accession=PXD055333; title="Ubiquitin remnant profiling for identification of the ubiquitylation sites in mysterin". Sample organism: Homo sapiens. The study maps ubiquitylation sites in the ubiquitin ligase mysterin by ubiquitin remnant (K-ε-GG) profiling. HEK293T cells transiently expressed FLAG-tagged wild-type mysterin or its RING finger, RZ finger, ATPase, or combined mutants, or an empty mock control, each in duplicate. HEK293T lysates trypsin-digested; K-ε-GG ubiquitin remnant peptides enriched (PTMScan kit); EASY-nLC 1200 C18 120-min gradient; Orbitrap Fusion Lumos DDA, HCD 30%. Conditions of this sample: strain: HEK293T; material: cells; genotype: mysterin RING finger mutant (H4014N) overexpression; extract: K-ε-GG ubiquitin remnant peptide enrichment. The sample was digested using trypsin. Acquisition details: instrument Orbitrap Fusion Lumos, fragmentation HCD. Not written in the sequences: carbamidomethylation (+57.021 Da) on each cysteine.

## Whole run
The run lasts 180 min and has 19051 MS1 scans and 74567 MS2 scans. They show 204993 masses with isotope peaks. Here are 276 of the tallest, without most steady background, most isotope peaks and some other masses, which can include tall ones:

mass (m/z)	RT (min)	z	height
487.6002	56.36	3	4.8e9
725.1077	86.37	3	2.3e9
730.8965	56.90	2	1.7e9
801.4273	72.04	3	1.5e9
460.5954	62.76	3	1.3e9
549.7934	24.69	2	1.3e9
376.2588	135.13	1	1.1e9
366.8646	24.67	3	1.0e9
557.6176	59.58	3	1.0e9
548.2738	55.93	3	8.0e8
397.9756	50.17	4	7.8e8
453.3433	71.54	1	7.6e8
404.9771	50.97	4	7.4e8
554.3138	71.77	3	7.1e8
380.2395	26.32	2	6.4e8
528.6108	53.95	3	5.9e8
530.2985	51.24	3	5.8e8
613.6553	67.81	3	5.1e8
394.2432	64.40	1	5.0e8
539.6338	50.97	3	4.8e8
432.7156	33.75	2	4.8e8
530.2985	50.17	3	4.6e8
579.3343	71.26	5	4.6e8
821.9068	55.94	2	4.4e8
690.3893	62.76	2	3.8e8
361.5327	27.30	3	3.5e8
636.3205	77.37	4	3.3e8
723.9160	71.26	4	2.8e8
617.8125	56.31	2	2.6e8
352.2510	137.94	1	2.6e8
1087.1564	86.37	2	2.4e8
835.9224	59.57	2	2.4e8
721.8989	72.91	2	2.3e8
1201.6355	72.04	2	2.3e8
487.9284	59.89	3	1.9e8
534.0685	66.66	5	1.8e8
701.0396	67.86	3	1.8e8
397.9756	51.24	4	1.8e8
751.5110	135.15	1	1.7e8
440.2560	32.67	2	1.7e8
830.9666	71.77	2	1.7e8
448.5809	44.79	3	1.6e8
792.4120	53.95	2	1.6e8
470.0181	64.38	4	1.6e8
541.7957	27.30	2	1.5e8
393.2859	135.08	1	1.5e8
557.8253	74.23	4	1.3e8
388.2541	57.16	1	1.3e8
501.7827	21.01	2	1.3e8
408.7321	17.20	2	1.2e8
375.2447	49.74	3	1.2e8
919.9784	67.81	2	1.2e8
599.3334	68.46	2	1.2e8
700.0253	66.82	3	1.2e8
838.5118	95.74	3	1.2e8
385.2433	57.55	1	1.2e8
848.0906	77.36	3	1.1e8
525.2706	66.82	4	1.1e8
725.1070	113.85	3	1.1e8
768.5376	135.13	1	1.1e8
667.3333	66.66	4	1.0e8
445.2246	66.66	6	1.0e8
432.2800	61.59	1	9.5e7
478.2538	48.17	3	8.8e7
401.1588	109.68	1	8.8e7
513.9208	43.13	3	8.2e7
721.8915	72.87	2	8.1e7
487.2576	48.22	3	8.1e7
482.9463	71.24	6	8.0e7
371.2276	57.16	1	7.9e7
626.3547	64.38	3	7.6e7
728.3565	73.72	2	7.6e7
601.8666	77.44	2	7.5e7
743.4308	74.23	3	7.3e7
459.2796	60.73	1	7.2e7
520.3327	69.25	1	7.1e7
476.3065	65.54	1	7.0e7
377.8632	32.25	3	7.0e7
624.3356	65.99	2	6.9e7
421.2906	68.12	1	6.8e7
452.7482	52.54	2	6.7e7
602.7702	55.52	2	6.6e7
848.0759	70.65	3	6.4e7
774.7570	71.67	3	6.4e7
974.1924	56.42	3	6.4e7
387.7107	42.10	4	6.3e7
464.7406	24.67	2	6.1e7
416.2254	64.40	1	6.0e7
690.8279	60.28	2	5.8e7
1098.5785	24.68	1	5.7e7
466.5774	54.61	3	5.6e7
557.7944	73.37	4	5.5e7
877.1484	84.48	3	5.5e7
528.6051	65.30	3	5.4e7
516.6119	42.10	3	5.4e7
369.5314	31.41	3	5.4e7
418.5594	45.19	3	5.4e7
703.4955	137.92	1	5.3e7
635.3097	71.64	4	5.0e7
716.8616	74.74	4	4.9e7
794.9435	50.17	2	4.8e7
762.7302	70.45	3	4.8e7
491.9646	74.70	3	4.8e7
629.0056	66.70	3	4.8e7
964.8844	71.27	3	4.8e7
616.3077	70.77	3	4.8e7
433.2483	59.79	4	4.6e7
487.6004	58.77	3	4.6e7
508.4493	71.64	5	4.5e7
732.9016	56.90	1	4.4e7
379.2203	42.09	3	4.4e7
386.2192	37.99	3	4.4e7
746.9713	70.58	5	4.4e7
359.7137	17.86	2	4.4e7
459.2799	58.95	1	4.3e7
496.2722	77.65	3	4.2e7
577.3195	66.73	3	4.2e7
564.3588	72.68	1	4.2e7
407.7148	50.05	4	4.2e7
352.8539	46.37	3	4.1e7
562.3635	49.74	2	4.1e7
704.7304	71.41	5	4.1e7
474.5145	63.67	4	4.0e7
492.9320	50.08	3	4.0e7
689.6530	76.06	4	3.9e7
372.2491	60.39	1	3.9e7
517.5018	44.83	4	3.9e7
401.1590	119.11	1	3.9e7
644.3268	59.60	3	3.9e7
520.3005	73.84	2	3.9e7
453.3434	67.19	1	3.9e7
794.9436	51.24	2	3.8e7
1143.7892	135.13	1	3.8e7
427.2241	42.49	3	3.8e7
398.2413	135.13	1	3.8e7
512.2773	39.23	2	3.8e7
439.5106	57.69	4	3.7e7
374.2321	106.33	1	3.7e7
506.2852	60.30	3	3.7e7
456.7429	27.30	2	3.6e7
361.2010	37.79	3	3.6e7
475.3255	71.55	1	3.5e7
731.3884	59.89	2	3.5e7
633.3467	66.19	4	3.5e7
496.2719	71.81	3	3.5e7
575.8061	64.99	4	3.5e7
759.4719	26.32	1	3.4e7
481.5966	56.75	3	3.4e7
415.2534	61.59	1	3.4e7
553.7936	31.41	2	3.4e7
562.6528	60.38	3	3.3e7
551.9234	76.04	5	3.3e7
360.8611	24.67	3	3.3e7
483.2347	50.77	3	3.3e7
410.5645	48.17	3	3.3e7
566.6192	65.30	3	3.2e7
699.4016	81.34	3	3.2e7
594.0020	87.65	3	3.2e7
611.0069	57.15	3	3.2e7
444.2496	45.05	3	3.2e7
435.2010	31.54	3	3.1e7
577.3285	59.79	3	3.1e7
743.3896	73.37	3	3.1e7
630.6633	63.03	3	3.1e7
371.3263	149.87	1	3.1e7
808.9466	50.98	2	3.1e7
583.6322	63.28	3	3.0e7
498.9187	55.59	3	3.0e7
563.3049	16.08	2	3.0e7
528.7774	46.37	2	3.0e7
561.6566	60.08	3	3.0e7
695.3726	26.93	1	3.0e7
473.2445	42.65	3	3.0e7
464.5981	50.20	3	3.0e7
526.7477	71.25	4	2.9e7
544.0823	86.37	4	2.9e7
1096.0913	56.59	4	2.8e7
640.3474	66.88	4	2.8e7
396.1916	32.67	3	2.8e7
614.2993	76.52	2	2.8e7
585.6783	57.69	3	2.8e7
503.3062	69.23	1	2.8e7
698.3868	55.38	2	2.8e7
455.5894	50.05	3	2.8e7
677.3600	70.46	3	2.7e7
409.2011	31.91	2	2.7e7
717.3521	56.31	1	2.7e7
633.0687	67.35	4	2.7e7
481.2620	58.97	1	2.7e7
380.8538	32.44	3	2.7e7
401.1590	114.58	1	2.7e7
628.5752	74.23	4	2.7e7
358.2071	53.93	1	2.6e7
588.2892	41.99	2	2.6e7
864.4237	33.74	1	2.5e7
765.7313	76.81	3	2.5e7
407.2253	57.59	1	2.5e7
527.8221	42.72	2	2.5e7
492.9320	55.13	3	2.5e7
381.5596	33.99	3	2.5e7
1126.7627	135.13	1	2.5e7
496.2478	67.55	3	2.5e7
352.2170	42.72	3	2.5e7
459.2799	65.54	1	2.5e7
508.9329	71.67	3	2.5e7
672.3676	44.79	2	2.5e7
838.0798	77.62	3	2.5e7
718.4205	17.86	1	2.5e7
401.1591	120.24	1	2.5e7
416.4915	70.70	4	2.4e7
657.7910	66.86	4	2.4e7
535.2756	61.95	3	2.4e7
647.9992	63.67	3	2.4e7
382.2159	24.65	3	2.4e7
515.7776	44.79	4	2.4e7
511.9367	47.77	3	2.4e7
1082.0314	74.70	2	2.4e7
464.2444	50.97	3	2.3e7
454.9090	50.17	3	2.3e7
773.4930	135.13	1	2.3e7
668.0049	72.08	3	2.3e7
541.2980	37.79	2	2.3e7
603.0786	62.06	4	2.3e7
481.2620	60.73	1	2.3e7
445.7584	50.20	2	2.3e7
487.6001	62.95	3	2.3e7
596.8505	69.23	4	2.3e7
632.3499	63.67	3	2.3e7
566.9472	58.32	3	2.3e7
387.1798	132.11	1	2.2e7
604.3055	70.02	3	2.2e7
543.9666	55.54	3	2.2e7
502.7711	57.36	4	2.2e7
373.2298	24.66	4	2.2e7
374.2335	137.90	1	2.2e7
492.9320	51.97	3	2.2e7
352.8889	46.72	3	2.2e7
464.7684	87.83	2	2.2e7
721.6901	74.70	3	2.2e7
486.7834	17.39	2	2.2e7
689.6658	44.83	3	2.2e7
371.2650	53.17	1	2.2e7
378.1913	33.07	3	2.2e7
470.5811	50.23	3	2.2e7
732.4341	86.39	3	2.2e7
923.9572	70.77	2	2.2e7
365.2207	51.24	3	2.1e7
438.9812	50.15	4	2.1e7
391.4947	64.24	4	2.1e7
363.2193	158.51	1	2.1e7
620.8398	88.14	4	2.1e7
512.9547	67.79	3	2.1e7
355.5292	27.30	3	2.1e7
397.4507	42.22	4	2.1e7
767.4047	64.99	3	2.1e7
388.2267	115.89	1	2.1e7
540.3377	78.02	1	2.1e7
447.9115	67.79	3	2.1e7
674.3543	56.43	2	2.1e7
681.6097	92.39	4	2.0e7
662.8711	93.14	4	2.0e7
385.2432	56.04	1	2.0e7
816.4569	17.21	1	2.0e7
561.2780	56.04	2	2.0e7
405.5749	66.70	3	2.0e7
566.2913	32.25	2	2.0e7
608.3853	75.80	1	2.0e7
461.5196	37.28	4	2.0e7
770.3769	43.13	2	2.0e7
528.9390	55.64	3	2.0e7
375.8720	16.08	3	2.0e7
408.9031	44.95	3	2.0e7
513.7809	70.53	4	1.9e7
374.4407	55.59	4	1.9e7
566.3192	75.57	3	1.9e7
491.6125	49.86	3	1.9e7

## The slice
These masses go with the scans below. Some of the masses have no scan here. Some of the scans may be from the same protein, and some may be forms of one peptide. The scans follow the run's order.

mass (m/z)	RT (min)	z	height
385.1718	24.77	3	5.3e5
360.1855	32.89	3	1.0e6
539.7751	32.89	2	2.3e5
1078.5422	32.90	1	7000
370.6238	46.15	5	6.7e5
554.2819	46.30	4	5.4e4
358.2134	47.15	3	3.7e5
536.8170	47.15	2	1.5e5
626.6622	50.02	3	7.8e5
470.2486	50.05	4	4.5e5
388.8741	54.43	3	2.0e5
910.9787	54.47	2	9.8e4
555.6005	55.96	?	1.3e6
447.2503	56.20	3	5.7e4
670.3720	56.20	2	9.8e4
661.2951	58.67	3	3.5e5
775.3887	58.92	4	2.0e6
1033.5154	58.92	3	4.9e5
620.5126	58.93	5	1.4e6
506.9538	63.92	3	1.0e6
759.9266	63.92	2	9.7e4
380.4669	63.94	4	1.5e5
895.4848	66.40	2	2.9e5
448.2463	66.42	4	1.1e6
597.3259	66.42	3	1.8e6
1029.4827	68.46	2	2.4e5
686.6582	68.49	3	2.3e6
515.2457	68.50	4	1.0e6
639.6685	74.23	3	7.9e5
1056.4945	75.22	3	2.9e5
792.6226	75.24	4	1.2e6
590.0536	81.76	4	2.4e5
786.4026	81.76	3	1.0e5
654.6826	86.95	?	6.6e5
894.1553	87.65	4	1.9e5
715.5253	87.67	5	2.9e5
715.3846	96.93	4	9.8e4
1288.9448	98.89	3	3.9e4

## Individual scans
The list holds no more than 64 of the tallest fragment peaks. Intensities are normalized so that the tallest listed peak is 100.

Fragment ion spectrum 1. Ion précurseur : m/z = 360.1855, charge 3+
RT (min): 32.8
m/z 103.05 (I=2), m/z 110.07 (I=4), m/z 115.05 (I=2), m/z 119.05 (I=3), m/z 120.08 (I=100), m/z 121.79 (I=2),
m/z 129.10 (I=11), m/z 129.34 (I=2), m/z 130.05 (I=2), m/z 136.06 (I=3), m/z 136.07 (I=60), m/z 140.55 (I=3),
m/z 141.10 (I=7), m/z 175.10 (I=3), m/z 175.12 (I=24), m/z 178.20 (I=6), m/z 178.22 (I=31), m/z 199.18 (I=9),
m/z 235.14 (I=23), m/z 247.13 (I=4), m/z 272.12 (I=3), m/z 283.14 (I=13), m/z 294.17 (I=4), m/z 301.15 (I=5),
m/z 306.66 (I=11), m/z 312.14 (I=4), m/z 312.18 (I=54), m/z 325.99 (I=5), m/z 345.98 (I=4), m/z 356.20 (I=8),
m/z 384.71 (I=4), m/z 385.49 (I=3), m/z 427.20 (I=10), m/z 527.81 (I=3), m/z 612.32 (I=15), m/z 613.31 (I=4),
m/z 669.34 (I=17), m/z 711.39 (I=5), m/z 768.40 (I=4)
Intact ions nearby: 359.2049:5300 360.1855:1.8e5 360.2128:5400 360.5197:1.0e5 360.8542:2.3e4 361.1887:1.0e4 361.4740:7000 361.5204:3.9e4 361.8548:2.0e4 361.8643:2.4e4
Fragment matches:
y1 +R 175.12
y2 +H 312.18
y3 +D 427.20
y4 +K[+114.0429] 669.34
y5 +V 768.40
y5^2 384.71
y2-H2O 294.17
a2 283.14
Imm-H 110.07
Imm-F 120.08
Imm-Y 136.07
Candidate: FYVK[+114.0429]DHR [99%]
Protein: CDGSH iron-sulfur domain-containing protein 1 (CISD1, Q9NZ45)

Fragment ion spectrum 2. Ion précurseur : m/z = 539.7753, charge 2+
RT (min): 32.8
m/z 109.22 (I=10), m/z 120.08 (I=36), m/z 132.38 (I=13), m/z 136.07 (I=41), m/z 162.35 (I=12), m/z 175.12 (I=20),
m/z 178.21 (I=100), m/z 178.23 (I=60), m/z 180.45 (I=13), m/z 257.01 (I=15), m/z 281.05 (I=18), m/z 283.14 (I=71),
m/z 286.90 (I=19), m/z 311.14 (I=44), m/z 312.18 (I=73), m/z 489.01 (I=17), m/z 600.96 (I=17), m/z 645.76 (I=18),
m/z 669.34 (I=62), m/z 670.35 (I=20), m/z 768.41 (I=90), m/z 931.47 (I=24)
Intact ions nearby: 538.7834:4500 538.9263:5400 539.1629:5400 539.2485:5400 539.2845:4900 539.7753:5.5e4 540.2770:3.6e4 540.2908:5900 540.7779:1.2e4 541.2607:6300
The same neutral mass as scan 1, in a different charge state and at about the same time. Recurring here: that scan's y1, y2, y4 and y5.
Fragment matches:
y1 +R 175.12
y2 +H 312.18
y4 +K[+114.0429]D 669.34
y5 +V 768.41
y6 +Y 931.47
b2 +FY 311.14
a2 283.14
Imm-F 120.08
Imm-Y 136.07
Candidate: FYVK[+114.0429]DHR [99%]
Protein: CDGSH iron-sulfur domain-containing protein 1 (CISD1, Q9NZ45)

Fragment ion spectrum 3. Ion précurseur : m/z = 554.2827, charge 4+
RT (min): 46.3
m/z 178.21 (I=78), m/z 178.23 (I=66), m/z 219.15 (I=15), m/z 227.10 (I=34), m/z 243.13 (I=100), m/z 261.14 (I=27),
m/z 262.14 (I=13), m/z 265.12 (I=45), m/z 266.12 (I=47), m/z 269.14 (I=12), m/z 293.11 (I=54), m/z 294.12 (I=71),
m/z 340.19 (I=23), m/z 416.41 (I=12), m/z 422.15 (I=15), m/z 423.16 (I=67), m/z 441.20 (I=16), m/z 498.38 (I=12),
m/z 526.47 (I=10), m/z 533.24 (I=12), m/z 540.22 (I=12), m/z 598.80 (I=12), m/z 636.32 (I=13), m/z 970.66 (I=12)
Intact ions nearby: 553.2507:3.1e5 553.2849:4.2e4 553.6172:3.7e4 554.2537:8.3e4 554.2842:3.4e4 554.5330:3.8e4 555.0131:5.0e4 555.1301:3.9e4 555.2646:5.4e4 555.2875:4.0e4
Fragment matches: no ion series assigned
Candidate: none found

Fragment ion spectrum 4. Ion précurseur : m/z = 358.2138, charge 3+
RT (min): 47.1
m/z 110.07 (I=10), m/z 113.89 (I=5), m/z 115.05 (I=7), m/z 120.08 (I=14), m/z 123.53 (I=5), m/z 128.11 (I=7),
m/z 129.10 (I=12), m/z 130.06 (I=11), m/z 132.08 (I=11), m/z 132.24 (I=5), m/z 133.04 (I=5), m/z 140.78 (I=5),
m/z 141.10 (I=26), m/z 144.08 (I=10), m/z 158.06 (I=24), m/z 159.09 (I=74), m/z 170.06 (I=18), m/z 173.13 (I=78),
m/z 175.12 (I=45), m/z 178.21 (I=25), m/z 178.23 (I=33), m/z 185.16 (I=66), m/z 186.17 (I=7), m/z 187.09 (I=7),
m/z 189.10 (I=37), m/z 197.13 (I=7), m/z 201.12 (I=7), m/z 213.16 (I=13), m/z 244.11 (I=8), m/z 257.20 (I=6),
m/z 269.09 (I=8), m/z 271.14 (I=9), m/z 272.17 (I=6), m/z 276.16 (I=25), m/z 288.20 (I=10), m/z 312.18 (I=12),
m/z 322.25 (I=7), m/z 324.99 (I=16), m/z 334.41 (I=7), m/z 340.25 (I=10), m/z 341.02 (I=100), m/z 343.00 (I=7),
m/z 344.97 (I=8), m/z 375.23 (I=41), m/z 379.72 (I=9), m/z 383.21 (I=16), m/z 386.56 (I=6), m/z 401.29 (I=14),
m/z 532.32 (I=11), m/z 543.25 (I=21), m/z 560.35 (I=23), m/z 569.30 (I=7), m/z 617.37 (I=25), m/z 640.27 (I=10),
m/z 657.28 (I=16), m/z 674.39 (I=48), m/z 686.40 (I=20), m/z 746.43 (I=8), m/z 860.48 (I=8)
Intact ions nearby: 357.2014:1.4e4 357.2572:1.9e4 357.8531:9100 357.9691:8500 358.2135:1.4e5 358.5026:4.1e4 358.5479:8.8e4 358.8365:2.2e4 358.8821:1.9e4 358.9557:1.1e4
Fragment matches:
y1 +R 175.12
y2 +T 276.16
y3 +V 375.23
y4 +K[+114.0429] 617.37
y5 +G 674.39
y6 +W 860.48
b2 +VI 213.16
a2 185.16
Imm-W 159.09
a2 isotope 186.17
Candidate: VIWGK[+114.0429]VTR [99%]
Protein: Large ribosomal subunit protein eL33 (RPL35A, P18077)

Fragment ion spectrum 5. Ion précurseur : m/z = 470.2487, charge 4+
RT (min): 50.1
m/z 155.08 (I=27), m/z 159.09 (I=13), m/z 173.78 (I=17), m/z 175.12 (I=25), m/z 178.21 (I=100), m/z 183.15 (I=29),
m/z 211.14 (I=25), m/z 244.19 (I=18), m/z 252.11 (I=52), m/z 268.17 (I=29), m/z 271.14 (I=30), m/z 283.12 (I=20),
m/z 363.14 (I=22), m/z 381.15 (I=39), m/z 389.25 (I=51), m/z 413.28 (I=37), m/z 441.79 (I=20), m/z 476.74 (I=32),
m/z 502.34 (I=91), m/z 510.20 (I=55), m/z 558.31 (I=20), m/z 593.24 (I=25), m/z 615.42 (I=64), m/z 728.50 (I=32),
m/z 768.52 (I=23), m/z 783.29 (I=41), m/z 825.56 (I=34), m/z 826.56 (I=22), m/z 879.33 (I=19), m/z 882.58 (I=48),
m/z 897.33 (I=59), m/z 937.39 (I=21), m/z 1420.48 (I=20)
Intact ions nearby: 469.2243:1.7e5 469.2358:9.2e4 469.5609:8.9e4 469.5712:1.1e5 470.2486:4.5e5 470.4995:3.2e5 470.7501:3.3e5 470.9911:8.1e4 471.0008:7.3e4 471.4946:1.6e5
Fragment matches:
y2 +K[+114.0429]K 389.25
y3 +I 502.34
y4 +I 615.42
y5 +L 728.50
y6 +P 825.56
y6^2 413.28
y7 +G 882.58
y7^2 441.79
b2 +HN 252.11
b3 +E 381.15
b4 +E 510.20
b7 +TGD 783.29
b8 +N 897.33
b3-H2O 363.14
b5-H2O 593.24
b8-H2O 879.33
int. GP 155.08
int. PL-CO 183.15
int. PL 211.14
int. GPL 268.17
int. NVG 271.14
Candidate: HNEETGDNVGPLIIK[+114.0429]K [99%]
Protein: CDGSH iron-sulfur domain-containing protein 1 (CISD1, Q9NZ45)

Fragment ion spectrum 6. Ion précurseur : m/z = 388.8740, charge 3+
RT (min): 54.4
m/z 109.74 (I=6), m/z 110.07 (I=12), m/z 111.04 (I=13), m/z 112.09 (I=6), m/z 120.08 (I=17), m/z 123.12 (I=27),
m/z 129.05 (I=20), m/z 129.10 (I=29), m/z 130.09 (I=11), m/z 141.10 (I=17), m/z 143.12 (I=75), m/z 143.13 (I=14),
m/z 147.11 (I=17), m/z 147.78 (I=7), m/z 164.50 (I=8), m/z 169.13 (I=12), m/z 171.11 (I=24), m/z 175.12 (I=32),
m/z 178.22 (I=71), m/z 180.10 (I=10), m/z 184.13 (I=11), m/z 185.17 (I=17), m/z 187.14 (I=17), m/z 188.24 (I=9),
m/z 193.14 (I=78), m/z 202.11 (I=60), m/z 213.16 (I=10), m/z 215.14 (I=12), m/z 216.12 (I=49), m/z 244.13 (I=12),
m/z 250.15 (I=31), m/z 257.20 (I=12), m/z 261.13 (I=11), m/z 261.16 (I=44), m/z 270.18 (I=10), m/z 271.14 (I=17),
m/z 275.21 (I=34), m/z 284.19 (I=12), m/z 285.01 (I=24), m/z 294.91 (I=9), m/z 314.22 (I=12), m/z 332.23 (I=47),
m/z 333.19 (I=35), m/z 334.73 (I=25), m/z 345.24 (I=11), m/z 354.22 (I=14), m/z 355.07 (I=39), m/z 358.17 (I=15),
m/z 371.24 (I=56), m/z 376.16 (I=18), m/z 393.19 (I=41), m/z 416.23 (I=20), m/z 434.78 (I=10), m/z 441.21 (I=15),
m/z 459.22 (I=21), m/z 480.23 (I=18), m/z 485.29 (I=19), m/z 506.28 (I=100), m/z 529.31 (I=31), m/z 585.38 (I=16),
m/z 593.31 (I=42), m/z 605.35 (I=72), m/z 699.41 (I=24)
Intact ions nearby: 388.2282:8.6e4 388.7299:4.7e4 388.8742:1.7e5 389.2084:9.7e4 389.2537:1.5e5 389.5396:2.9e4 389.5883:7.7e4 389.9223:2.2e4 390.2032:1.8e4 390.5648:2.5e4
Fragment matches:
y1 +K 147.11
y2 +W 333.19
y3 +M[+15.9949] 480.23
y4 +I 593.31
b2 +DK[+114.0429] 358.17
b3 +T 459.22
y1-H2O 129.10
y1-NH3 130.09
y3-CH4SO 416.23
y4-CH4SO 529.31
b3-H2O 441.21
Candidate: DK[+114.0429]TIIM[+15.9949]WK [90%]
Protein: Small ribosomal subunit protein RACK1 (RACK1, P63244)

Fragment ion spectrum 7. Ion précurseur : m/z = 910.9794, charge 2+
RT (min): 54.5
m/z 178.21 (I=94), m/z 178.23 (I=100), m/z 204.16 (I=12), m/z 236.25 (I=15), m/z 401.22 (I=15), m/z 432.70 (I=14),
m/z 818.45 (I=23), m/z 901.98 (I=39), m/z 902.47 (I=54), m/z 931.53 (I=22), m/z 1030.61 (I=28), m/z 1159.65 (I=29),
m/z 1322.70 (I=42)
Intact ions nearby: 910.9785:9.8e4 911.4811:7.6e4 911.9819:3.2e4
Fragment matches:
y6 818.45
y7 +L 931.53
y8 +V 1030.61
y9 +E 1159.65
y10 +Y 1322.70
precursor-H2O^2 901.98
precursor-NH3^2 902.47
Candidate: QVAEAYEVLSDAKK[+114.0429]R [50%] or QVAEAYEVLSDAK[+114.0429]KR [40%]
Protein: DnaJ homolog subfamily B member 6 (DNAJB6, O75190) (or a close relative)

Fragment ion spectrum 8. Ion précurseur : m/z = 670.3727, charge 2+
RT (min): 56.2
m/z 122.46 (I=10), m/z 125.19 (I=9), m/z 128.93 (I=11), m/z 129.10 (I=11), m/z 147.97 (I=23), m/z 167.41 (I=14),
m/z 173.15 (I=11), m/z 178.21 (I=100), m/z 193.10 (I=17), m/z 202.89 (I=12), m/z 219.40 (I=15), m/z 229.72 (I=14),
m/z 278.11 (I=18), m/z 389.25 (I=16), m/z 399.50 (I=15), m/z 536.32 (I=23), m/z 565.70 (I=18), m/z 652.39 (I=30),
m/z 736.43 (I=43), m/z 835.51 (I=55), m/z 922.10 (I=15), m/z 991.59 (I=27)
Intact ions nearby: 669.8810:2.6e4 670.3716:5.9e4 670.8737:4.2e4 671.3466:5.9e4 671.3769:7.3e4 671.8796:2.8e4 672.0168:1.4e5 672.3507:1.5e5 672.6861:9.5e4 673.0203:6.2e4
Fragment matches:
y2 +K[+114.0429]K 389.25
y3 +F 536.32
y5 +TV 736.43
y6 +V 835.51
y8 +GV 991.59
b3 +GYG 278.11
y1-H2O 129.10
a2 193.10
Candidate: GYGAGVVTVFK[+114.0429]K [95%]
Protein: ADP-ribosylhydrolase ARH3 (ADPRS, Q9NX46)

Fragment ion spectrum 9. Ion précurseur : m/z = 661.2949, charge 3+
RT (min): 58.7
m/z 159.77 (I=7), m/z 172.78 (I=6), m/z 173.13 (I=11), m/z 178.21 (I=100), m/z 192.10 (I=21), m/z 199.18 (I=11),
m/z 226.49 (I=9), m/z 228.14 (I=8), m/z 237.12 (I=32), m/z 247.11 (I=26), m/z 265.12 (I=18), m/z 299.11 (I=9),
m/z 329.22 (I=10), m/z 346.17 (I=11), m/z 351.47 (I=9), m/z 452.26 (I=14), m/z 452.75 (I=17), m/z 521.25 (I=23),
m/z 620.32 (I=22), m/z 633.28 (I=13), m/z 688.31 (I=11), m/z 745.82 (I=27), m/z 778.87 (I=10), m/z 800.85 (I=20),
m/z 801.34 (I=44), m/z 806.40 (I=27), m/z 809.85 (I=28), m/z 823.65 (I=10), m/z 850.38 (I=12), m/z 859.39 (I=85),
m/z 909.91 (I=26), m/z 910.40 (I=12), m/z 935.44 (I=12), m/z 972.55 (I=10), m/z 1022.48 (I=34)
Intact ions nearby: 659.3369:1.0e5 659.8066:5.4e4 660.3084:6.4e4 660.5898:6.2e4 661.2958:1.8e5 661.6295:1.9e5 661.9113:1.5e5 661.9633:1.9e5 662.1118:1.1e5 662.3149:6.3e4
Fragment matches:
y4 521.25
y5 +V 620.32
y6 +W 806.40
y7 +E 935.44
y8 +S 1022.48
y11^2 +ESH 688.31
y12^2 +D 745.82
y13^2 +Q 809.85
y14^2 +V 859.39
y15^2 +T 909.91
b2 +YT 265.12
y13-H2O^2 800.85
y13-NH3^2 801.34
y14-H2O^2 850.38
b2-H2O 247.11
b3-H2O 346.17
a2 237.12
int. VQ 228.14
Candidate: YTVQDESHSEWVSCVR [99%]
Protein: Small ribosomal subunit protein RACK1 (RACK1, P63244)

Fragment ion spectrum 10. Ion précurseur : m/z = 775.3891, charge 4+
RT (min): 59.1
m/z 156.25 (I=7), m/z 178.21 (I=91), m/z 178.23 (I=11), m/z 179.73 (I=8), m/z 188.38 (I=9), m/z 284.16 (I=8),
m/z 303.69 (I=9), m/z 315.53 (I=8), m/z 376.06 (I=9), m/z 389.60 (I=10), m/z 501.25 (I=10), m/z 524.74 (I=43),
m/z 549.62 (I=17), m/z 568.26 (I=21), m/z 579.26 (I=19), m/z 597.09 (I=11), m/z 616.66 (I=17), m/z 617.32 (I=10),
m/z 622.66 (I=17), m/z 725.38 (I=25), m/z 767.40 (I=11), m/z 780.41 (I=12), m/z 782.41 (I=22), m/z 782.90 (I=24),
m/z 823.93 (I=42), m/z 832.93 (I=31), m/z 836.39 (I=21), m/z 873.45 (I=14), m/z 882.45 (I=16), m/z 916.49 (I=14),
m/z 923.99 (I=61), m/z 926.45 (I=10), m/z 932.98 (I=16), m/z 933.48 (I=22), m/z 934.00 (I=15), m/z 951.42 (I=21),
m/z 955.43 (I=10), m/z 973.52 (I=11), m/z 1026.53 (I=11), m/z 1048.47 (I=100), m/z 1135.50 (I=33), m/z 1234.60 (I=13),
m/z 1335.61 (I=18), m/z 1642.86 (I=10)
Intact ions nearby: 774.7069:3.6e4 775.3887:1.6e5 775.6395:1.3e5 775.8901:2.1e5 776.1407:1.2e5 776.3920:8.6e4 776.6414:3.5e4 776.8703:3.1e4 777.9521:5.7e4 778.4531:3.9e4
Fragment matches:
y6 579.26
y9 +GSL 836.39
y10 +D 951.42
y11 +P 1048.47
y11^2 524.74
y12 +S 1135.50
y12^2 568.26
y14 +TV 1335.61
b12^2 725.38
b13^2 +N 782.41
b14^2 +T 832.93
b15^2 +V 882.45
b16^2 +T 932.98
b14-H2O^2 823.93
b15-H2O^2 873.45
b16-H2O^2 923.99
b17-H2O^2 973.52
int. VSP 284.16
b13^2 isotope 782.90
b16^2 isotope 933.48
Candidate: LK[+114.0429]TNHIGHTGYLNTVTVSPDGSLCASGGK [90%]
Protein: Small ribosomal subunit protein RACK1 (RACK1, P63244)

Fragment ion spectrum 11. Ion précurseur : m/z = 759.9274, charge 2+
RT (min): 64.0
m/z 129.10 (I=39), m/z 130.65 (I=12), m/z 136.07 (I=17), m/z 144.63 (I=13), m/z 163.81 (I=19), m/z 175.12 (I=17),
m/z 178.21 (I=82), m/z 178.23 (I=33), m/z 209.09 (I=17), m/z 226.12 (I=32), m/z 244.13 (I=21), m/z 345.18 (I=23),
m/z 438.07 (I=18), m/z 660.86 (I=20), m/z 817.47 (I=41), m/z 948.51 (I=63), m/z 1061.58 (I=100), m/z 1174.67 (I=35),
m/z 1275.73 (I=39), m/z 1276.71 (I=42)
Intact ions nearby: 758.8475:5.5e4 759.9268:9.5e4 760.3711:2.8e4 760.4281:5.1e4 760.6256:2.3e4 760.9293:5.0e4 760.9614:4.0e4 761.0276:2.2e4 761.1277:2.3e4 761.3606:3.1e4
Fragment matches:
y1 +R 175.12
y5 817.47
y6 +M 948.51
y7 +I 1061.58
y8 +I 1174.67
y9 +T 1275.73
b2 +DK 244.13
b3 +T 345.18
b2-H2O 226.12
Candidate: DKTIIMWK[+114.0429]LTR [99%]
Protein: Small ribosomal subunit protein RACK1 (RACK1, P63244)

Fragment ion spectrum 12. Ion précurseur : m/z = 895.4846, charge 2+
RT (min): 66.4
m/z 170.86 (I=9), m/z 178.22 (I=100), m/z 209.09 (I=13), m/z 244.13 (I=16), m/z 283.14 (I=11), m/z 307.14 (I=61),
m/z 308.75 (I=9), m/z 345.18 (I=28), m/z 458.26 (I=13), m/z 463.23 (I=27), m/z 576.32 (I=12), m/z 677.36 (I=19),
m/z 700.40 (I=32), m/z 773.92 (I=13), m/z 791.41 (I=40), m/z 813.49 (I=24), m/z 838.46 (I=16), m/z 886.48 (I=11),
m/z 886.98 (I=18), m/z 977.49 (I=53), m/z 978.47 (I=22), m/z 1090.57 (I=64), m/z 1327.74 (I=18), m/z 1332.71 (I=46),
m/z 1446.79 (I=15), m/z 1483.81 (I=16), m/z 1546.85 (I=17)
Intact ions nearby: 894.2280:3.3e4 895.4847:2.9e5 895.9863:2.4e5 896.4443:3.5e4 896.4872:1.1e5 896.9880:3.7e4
Fragment matches:
y2 +CK 307.14
y4 +GV 463.23
y5 +L 576.32
y6 +T 677.36
y7 +N 791.41
y8 +W 977.49
y9 +L 1090.57
y10 +K[+114.0429] 1332.71
y12 +TI 1546.85
y12^2 773.92
b2 +DK 244.13
b3 +T 345.18
b4 +I 458.26
b5 +K[+114.0429] 700.40
b6 +L 813.49
b10 1327.74
b12 +GV 1483.81
precursor-H2O^2 886.48
precursor-NH3^2 886.98
Candidate: DKTIK[+114.0429]LWNTLGVCK [99%]
Protein: Small ribosomal subunit protein RACK1 (RACK1, P63244)

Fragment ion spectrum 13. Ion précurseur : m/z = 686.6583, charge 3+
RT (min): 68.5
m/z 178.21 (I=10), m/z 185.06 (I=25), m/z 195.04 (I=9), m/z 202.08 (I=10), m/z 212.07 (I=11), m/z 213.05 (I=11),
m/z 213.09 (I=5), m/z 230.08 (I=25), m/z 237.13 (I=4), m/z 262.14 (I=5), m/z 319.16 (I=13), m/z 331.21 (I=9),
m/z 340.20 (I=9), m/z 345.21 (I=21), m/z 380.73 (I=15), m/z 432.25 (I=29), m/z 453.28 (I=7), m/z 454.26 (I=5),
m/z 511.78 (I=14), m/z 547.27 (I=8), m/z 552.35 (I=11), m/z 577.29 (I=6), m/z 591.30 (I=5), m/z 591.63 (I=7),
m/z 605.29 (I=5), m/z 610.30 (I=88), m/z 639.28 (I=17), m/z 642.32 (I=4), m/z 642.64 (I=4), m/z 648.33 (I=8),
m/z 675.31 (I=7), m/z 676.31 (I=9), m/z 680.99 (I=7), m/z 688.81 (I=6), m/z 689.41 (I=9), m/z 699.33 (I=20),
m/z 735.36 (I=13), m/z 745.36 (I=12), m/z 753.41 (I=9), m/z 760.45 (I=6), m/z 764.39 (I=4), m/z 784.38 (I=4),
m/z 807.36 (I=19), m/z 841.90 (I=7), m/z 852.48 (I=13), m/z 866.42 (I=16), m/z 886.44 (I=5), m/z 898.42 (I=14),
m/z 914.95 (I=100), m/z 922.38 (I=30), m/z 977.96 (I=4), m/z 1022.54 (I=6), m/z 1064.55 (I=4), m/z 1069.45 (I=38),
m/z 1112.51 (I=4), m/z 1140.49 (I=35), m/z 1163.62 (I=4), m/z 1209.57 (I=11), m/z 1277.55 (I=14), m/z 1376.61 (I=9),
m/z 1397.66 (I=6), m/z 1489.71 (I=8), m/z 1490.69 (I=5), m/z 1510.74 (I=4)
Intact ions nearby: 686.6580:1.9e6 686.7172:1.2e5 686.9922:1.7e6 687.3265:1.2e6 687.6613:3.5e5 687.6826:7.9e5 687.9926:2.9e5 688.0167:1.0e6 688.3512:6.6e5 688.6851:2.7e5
Fragment matches:
y2 +DK 262.14
y3 +G 319.16
y4 +L 432.25
y5 +D 547.27
y6 +E 676.31
y7 +M 807.36
y8 +D 922.38
y9 +F 1069.45
y10 +A 1140.49
y11 +H 1277.55
y11^2 639.28
y12 +V 1376.61
y12^2 688.81
y13 +I 1489.71
y13^2 745.36
y14^2 +K[+114.0429] 866.42
y15^2 +P 914.95
y15^3 610.30
b2 +DN 230.08
b2-H2O 212.07
b2-NH3 213.05
b6-NH3 764.39
a2 202.08
precursor-NH3^3 680.99
int. VH 237.13
int. PK[+114.0429] 340.20
int. PK[+114.0429]I 453.28
int. PK[+114.0429]IV 552.35
int. PK[+114.0429]IVH 689.41
int. PK[+114.0429]IVHA 760.45
Candidate: DNPK[+114.0429]IVHAFDMEDLGDK [99%]
Protein: CDGSH iron-sulfur domain-containing protein 1 (CISD1, Q9NZ45)

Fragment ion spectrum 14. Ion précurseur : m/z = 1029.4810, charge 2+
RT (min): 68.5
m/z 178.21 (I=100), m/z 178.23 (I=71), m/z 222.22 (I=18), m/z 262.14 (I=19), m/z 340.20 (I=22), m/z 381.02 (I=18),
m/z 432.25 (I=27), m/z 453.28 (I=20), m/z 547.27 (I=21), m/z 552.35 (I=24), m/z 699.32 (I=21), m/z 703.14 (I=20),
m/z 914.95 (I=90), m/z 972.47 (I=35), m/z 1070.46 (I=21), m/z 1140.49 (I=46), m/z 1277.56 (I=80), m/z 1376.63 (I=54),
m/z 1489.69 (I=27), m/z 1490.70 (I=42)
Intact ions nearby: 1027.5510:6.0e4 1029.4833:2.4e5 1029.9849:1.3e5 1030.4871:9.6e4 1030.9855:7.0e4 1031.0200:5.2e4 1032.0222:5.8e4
Same neutral mass as scan 13, in a different charge state and at about the same time. The peaks in common include that scan's y2, y4, y5, y10, y11, y12, y13 and y15^2.
Fragment matches:
y2 +DK 262.14
y4 +LG 432.25
y5 +D 547.27
y10 1140.49
y11 +H 1277.56
y12 +V 1376.63
y13 +I 1489.69
y15^2 +PK[+114.0429] 914.95
int. PK[+114.0429] 340.20
int. PK[+114.0429]I 453.28
y13 isotope 1490.70
Candidate: DNPK[+114.0429]IVHAFDMEDLGDK [99%]
Protein: CDGSH iron-sulfur domain-containing protein 1 (CISD1, Q9NZ45)

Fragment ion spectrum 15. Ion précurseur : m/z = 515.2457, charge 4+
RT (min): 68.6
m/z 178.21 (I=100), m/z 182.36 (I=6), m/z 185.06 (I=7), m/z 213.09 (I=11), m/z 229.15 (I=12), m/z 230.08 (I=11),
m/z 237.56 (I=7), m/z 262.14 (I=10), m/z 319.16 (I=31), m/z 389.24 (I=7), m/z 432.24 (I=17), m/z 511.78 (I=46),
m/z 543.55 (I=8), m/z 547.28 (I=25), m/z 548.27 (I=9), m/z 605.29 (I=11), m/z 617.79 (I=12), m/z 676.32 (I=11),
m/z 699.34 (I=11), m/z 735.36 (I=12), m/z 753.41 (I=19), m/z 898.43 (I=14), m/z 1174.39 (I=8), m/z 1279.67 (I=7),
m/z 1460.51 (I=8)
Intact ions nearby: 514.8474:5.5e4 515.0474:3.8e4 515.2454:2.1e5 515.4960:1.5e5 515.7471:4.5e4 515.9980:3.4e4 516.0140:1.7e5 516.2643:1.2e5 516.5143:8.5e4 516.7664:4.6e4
The same neutral mass as scan 13, in a different charge state and at about the same time. Recurring here: that scan's b2, y2, y3, y4, y5 and y6.
Fragment matches:
y2 +DK 262.14
y3 +G 319.16
y4 +L 432.24
y5 +D 547.28
y6 +E 676.32
b2 +DN 230.08
b10-NH3^2 617.79
Candidate: DNPK[+114.0429]IVHAFDMEDLGDK [90%]
Protein: CDGSH iron-sulfur domain-containing protein 1 (CISD1, Q9NZ45)

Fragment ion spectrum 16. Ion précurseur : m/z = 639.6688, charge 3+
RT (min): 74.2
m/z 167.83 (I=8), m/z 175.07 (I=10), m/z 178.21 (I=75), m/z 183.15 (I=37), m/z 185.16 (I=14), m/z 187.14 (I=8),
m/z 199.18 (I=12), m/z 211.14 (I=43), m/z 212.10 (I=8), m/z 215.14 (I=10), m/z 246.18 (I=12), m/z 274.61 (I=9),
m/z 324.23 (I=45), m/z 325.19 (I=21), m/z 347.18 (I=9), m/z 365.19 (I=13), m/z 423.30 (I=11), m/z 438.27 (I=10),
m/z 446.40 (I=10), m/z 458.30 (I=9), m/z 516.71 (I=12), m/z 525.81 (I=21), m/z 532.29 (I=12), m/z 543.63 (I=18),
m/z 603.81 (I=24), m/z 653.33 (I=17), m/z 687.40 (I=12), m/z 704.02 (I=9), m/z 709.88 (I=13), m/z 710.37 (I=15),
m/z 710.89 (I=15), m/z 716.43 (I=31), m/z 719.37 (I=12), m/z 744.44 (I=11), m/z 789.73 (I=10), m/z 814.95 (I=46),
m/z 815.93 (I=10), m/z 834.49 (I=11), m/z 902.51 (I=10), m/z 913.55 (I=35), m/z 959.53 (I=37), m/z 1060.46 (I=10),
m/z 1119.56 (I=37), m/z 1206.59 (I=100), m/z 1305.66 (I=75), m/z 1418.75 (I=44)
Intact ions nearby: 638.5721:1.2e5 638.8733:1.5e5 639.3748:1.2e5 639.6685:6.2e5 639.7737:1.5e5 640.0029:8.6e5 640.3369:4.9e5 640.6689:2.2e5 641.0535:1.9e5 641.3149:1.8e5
Fragment matches:
y2 +VK 246.18
y5 +DK[+114.0429]L 716.43
y6 +W 902.51
y7 +G 959.53
y8 +C 1119.56
y9 +S 1206.59
y9^2 603.81
y10 +V 1305.66
y10^2 653.33
y11 +I 1418.75
y11^2 709.88
y13^2 +PI 814.95
y13^3 543.63
b2 +SS 175.07
int. PI-CO 183.15
int. PI 211.14
int. NP 212.10
int. PII 324.23
int. NPI 325.19
int. PIIV 423.30
int. NPII 438.27
Candidate: SSNPIIVSCGWDK[+114.0429]LVK [80%] or SSNPIIVSCGWDKLVK[+114.0429] [15%]
Protein: Small ribosomal subunit protein RACK1 (RACK1, P63244)

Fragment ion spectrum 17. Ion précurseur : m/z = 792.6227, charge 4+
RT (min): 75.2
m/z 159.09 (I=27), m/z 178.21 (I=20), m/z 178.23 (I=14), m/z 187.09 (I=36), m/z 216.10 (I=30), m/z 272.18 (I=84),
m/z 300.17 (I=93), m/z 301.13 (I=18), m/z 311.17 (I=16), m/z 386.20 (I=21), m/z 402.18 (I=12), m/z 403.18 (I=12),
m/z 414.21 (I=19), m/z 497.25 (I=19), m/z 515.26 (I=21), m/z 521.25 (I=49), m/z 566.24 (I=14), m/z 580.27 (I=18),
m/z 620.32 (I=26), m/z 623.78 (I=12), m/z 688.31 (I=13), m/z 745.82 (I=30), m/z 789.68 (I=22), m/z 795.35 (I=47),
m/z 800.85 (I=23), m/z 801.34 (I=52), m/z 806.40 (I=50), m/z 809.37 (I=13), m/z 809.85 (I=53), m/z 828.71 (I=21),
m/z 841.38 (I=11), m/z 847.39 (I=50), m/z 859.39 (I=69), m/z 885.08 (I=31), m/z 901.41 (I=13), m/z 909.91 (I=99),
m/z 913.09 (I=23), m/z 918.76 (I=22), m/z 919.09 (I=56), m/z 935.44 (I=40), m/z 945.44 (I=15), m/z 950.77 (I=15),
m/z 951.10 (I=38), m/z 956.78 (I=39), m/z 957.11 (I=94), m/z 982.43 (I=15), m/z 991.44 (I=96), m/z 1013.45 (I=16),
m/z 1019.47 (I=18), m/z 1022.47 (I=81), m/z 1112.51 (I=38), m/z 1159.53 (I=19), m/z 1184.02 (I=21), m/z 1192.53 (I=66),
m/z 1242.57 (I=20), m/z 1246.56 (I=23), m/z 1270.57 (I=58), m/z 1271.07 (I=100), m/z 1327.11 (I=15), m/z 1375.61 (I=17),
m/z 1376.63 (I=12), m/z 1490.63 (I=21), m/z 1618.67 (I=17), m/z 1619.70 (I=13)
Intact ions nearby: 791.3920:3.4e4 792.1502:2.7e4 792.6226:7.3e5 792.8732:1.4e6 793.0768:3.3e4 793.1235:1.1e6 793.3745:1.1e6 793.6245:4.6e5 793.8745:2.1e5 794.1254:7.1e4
Against scan 9, the neutral mass is about 1185.60 Da heavier. Shared peaks include that scan's y6, y7, y8, y11^2, y12^2, y13^2, y14^2 and y15^2.
Fragment matches:
y4 521.25
y5 +V 620.32
y6 +W 806.40
y7 +E 935.44
y8 +S 1022.47
y9 +H 1159.53
y9^2 580.27
y10 +S 1246.56
y10^2 623.78
y11 +E 1375.61
y11^2 688.31
y12 +D 1490.63
y12^2 745.82
y13^2 +Q 809.85
y14^2 +V 859.39
y15^2 +T 909.91
y16^2 +Y 991.44
y17^2 +K[+114.0429] 1112.51
y18^2 +C 1192.53
y18^3 795.35
y20^2 +GV 1270.57
y20^3 847.39
y21^2 +L 1327.11
y21^3 885.08
y22^3 +T 918.76
y23^3 +N 956.78
b2 +LW 300.17
b3 +N 414.21
b4 +T 515.26
y13-H2O^2 800.85
y13-NH3^2 801.34
y16-H2O^2 982.43
y18-NH3^2 1184.02
b4-H2O 497.25
a2 272.18
int. NT 216.10
int. WN 301.13
int. NTLG 386.20
int. WNT 402.18
int. CK[+114.0429] 403.18
int. CK[+114.0429]Y 566.24
Imm-W 159.09
y22^3 isotope 919.09
y23^3 isotope 957.11
y20^2 isotope 1271.07
Candidate: LWNTLGVCK[+114.0429]YTVQDESHSEWVSCVR [99%]
Protein: Small ribosomal subunit protein RACK1 (RACK1, P63244)

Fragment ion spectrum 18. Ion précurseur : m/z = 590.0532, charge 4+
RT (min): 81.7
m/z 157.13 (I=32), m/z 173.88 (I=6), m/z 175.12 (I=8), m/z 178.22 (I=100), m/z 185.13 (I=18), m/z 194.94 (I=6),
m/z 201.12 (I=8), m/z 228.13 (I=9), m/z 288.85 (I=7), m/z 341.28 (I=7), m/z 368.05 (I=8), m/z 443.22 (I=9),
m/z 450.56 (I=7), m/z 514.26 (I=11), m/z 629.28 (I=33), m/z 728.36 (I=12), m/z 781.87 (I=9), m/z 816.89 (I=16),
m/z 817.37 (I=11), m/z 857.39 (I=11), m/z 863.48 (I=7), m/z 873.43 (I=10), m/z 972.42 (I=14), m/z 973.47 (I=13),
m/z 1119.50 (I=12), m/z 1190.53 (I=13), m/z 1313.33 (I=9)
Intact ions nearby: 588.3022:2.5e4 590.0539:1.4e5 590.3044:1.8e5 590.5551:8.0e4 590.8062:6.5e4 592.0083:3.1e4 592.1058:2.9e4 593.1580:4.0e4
Fragment matches:
y1 +R 175.12
y4 +MAH 514.26
y5 +D 629.28
y6 +V 728.36
y7 +E 857.39
y8 +D 972.42
y9 +F 1119.50
y10 +A 1190.53
y13^2 +AK[+114.0429]E 816.89
y14^2 +L 873.43
y16^2 +SL 973.47
b2 +AL 185.13
a2 157.13
int. SL 201.12
int. VQ 228.13
int. AK[+114.0429]E 443.22
Candidate: ALVQSLLAK[+114.0429]EAFDEVDMAHR [99%]
Protein: ADP-ribosylhydrolase ARH3 (ADPRS, Q9NX46)

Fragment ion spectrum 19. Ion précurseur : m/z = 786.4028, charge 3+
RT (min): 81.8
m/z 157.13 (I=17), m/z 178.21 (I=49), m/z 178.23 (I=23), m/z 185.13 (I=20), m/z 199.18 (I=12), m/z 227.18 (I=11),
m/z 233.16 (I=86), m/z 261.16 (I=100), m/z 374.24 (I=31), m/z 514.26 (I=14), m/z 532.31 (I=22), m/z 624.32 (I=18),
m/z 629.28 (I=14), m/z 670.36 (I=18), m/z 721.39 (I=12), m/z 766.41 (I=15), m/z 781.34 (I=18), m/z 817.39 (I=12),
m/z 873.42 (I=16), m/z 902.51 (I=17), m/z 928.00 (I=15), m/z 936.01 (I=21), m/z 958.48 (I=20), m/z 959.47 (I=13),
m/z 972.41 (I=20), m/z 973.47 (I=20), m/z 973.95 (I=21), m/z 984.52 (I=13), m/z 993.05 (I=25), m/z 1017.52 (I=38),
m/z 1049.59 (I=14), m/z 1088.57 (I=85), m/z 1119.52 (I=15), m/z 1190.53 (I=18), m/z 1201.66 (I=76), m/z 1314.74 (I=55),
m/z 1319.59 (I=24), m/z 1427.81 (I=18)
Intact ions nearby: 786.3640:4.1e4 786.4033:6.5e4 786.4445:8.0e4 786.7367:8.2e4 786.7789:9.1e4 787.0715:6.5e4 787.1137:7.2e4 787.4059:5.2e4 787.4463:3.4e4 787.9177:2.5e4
The same neutral mass as scan 18, at another charge and at about the same time. Recurring here: scan 18's b2, y4, y5, y8, y10, y14^2 and y16^2.
Fragment matches:
y4 514.26
y5 +D 629.28
y8 +DEV 972.41
y10 +AF 1190.53
y11 +E 1319.59
y14^2 +LAK[+114.0429] 873.42
y16^2 +SL 973.47
b2 +AL 185.13
a2 157.13
Candidate: ALVQSLLAK[+114.0429]EAFDEVDMAHR [90%]
Protein: ADP-ribosylhydrolase ARH3 (ADPRS, Q9NX46)

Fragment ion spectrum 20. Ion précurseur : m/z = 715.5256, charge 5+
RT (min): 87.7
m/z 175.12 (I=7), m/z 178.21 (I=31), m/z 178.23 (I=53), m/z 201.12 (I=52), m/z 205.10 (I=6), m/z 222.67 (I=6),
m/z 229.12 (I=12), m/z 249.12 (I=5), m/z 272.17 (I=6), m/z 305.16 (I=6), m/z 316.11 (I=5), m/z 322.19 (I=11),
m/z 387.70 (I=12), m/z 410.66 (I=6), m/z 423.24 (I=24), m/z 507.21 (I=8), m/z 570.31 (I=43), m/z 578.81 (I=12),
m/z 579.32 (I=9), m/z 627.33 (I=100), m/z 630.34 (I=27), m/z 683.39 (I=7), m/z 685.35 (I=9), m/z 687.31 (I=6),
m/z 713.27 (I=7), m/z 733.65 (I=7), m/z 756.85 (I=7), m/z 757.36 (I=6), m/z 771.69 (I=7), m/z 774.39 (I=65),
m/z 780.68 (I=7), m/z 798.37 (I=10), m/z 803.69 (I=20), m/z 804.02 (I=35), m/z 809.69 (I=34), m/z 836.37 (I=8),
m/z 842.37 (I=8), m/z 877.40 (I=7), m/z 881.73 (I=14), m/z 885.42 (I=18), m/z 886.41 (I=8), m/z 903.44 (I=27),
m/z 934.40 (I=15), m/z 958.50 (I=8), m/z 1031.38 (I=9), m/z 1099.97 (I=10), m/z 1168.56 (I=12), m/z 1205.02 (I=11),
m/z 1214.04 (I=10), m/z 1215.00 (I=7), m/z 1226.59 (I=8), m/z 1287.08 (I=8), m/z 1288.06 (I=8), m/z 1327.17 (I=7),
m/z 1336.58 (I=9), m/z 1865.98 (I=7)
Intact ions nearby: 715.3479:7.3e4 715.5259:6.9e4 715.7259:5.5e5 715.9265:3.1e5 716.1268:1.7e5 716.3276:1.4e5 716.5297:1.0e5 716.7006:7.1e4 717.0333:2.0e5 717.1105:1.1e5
Fragment matches:
y1 +R 175.12
y2 +F 322.19
y3 +T 423.24
y4 +F 570.31
y5 +G 627.33
y6 +F 774.39
y6^2 387.70
y7 +E 903.44
b2 +DI 229.12
b4 +YD 507.21
b6 +KY 798.37
b22^3 780.68
b23^2 +S 1214.04
b23^3 809.69
y2-NH3 305.16
y7-H2O 885.42
y7-NH3 886.41
b23-H2O^2 1205.02
a2 201.12
int. FG 205.10
int. FT 249.12
Candidate: DIYDKYGK[+114.0429]EGLN[+0.9840]GGGGGGSHFDSPFEFGFTFR [90%]
Protein: DnaJ homolog subfamily B member 6 (DNAJB6, O75190)

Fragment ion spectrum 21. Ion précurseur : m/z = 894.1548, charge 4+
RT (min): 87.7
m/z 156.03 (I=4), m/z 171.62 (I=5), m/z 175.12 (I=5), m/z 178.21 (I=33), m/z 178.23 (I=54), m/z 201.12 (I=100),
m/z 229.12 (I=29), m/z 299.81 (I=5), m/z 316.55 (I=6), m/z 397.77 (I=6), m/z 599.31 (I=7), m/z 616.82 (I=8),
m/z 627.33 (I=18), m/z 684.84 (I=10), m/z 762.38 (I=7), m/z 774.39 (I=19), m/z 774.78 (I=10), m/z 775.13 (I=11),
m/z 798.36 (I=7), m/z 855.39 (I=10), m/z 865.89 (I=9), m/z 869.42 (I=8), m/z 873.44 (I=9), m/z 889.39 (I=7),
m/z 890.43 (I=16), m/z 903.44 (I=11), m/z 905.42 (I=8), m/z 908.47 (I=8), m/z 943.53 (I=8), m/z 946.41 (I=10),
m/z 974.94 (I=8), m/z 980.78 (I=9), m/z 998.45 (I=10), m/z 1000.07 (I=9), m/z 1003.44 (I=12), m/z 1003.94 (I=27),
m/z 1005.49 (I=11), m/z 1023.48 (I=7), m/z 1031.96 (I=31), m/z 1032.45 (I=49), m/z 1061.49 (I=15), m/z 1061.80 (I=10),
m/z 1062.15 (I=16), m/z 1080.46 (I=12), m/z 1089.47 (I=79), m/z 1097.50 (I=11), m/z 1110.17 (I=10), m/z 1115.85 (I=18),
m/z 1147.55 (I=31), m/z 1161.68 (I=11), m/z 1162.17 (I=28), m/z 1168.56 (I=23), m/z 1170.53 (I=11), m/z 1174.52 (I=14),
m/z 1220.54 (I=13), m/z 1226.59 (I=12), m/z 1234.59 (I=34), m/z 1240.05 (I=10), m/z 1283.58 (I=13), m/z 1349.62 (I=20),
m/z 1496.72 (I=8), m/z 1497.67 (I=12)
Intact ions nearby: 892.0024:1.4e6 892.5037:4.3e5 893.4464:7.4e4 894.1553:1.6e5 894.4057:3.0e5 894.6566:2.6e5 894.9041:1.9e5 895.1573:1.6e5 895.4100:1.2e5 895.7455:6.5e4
The same neutral mass as scan 20, in a different charge state and at about the same time. The peaks in common include that scan's b2, b6, y1, y5, y6 and y7.
Fragment matches:
y1 +R 175.12
y5 627.33
y6 +F 774.39
y7 +E 903.44
y9 +PF 1147.55
y10 +S 1234.59
y11 +D 1349.62
y15^2 889.39
y17^2 +GG 946.41
y18^2 +G 974.94
y19^2 +G 1003.44
y20^2 +G 1031.96
y21^2 +N[+0.9840] 1089.47
y23^2 +GL 1174.52
y29^3 1061.49
y30^3 +Y 1115.85
b2 +DI 229.12
b6 798.36
b7 +G 855.39
b8 +K[+114.0429] 1097.50
b9 +E 1226.59
b10 +G 1283.58
b22^2 1170.53
y21-H2O^2 1080.46
a2 201.12
y19^2 isotope 1003.94
y20^2 isotope 1032.45
Candidate: DIYDKYGK[+114.0429]EGLN[+0.9840]GGGGGGSHFDSPFEFGFTFR [90%]
Protein: DnaJ homolog subfamily B member 6 (DNAJB6, O75190)

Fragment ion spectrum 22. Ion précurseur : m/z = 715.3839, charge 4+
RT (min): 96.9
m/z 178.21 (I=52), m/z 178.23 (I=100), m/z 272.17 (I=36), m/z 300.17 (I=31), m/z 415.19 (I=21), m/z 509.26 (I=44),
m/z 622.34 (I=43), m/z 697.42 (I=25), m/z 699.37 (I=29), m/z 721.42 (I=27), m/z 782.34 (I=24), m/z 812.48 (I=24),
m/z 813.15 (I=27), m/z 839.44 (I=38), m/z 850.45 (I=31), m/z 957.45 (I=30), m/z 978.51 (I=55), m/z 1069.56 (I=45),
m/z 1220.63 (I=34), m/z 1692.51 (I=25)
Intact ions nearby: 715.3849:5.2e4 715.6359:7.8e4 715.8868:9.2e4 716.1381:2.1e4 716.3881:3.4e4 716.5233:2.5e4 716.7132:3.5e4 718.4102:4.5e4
Fragment matches:
y5 509.26
y6 +I 622.34
y7 +V 721.42
y8 +E 850.45
y9 +Q 978.51
y10 +K[+114.0429] 1220.63
b2 +IW 300.17
b3 +D 415.19
b8 1069.56
a2 272.17
Candidate: IWDLEGK[+114.0429]IIVDELK[+114.0429]QEVISTSSK [35%]
Protein: Small ribosomal subunit protein RACK1 (RACK1, P63244), if the peptide is right

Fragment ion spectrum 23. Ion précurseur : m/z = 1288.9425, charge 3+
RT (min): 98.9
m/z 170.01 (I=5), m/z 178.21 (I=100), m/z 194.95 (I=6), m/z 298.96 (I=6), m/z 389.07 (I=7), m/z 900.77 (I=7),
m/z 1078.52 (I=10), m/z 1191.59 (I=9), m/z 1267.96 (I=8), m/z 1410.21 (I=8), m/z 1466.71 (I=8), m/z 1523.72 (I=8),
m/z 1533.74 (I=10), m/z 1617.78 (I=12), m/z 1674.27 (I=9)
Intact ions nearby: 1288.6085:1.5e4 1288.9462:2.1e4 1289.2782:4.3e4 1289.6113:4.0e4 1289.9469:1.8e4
Fragment matches:
y9 1078.52
y10 +I 1191.59
y14 1533.74
y26^2 1523.72
Candidate: DGQAM[+15.9949]LWDLNEGK[+114.0429]HLYTLDGGDIINALCFSPNR selected as M+1 [60%]
Protein: Small ribosomal subunit protein RACK1 (RACK1, P63244), if the peptide is right

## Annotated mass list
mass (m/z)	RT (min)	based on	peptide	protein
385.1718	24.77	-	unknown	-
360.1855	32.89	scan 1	FYVK[+114.0429]DHR	CISD1
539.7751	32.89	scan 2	FYVK[+114.0429]DHR	CISD1
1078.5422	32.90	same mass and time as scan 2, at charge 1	FYVK[+114.0429]DHR	CISD1
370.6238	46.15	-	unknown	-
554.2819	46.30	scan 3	unknown	-
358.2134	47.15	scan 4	VIWGK[+114.0429]VTR	RPL35A
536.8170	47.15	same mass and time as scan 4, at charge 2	VIWGK[+114.0429]VTR	RPL35A
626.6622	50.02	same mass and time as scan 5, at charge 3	HNEETGDNVGPLIIK[+114.0429]K	CISD1
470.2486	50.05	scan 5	HNEETGDNVGPLIIK[+114.0429]K	CISD1
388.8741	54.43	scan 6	DK[+114.0429]TIIM[+15.9949]WK	RACK1
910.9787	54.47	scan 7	QVAEAYEVLSDAKK[+114.0429]R (site uncertain)	DNAJB6 (or a close relative)
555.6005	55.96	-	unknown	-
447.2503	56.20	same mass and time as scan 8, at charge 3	GYGAGVVTVFK[+114.0429]K	ADPRS
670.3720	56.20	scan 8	GYGAGVVTVFK[+114.0429]K	ADPRS
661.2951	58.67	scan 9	YTVQDESHSEWVSCVR	RACK1
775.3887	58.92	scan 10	LK[+114.0429]TNHIGHTGYLNTVTVSPDGSLCASGGK	RACK1
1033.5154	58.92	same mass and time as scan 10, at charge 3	LK[+114.0429]TNHIGHTGYLNTVTVSPDGSLCASGGK	RACK1
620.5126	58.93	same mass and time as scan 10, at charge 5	LK[+114.0429]TNHIGHTGYLNTVTVSPDGSLCASGGK	RACK1
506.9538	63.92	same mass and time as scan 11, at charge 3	DKTIIMWK[+114.0429]LTR	RACK1
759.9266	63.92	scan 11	DKTIIMWK[+114.0429]LTR	RACK1
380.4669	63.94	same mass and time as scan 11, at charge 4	DKTIIMWK[+114.0429]LTR	RACK1
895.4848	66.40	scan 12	DKTIK[+114.0429]LWNTLGVCK	RACK1
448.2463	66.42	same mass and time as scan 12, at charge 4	DKTIK[+114.0429]LWNTLGVCK	RACK1
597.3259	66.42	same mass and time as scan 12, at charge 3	DKTIK[+114.0429]LWNTLGVCK	RACK1
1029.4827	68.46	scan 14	DNPK[+114.0429]IVHAFDMEDLGDK	CISD1
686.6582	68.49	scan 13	DNPK[+114.0429]IVHAFDMEDLGDK	CISD1
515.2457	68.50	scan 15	DNPK[+114.0429]IVHAFDMEDLGDK	CISD1
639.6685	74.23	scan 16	SSNPIIVSCGWDK[+114.0429]LVK (site uncertain)	RACK1
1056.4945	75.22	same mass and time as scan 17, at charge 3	LWNTLGVCK[+114.0429]YTVQDESHSEWVSCVR	RACK1
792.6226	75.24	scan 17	LWNTLGVCK[+114.0429]YTVQDESHSEWVSCVR	RACK1
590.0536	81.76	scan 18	ALVQSLLAK[+114.0429]EAFDEVDMAHR	ADPRS
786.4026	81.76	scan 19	ALVQSLLAK[+114.0429]EAFDEVDMAHR	ADPRS
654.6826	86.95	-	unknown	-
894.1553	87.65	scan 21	DIYDKYGK[+114.0429]EGLN[+0.9840]GGGGGGSHFDSPFEFGFTFR	DNAJB6
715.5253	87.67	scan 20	DIYDKYGK[+114.0429]EGLN[+0.9840]GGGGGGSHFDSPFEFGFTFR	DNAJB6
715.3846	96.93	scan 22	IWDLEGK[+114.0429]IIVDELK[+114.0429]QEVISTSSK (only a guess)	RACK1, if the peptide is right
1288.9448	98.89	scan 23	DGQAM[+15.9949]LWDLNEGK[+114.0429]HLYTLDGGDIINALCFSPNR selected as M+1 (uncertain)	RACK1, if the peptide is right

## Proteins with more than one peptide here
- Scans 1, 2, 5, 13, 14 and 15: 3 peptides of CDGSH iron-sulfur domain-containing protein 1 (CISD1, Q9NZ45). These scans cover residues 34-40, 52-68 and 90-105 of its 108 residues.
- Scans 6, 9, 10, 11, 12, 16 and 17: 7 peptides of Small ribosomal subunit protein RACK1 (RACK1, P63244). These scans cover residues 37-47, 126-155, 160-175 and 184-212 of its 317 residues. Scans 22 and 23 may belong here too.
- Scans 7, 20 and 21: 2 peptides of DnaJ homolog subfamily B member 6 (DNAJB6, O75190). These scans cover residues 48-94 of its 326 residues. 1 of the peptides could also come from a close relative.
- Scans 8, 18 and 19: 2 peptides of ADP-ribosylhydrolase ARH3 (ADPRS, Q9NX46). These scans cover residues 84-103 and 115-126 of its 363 residues.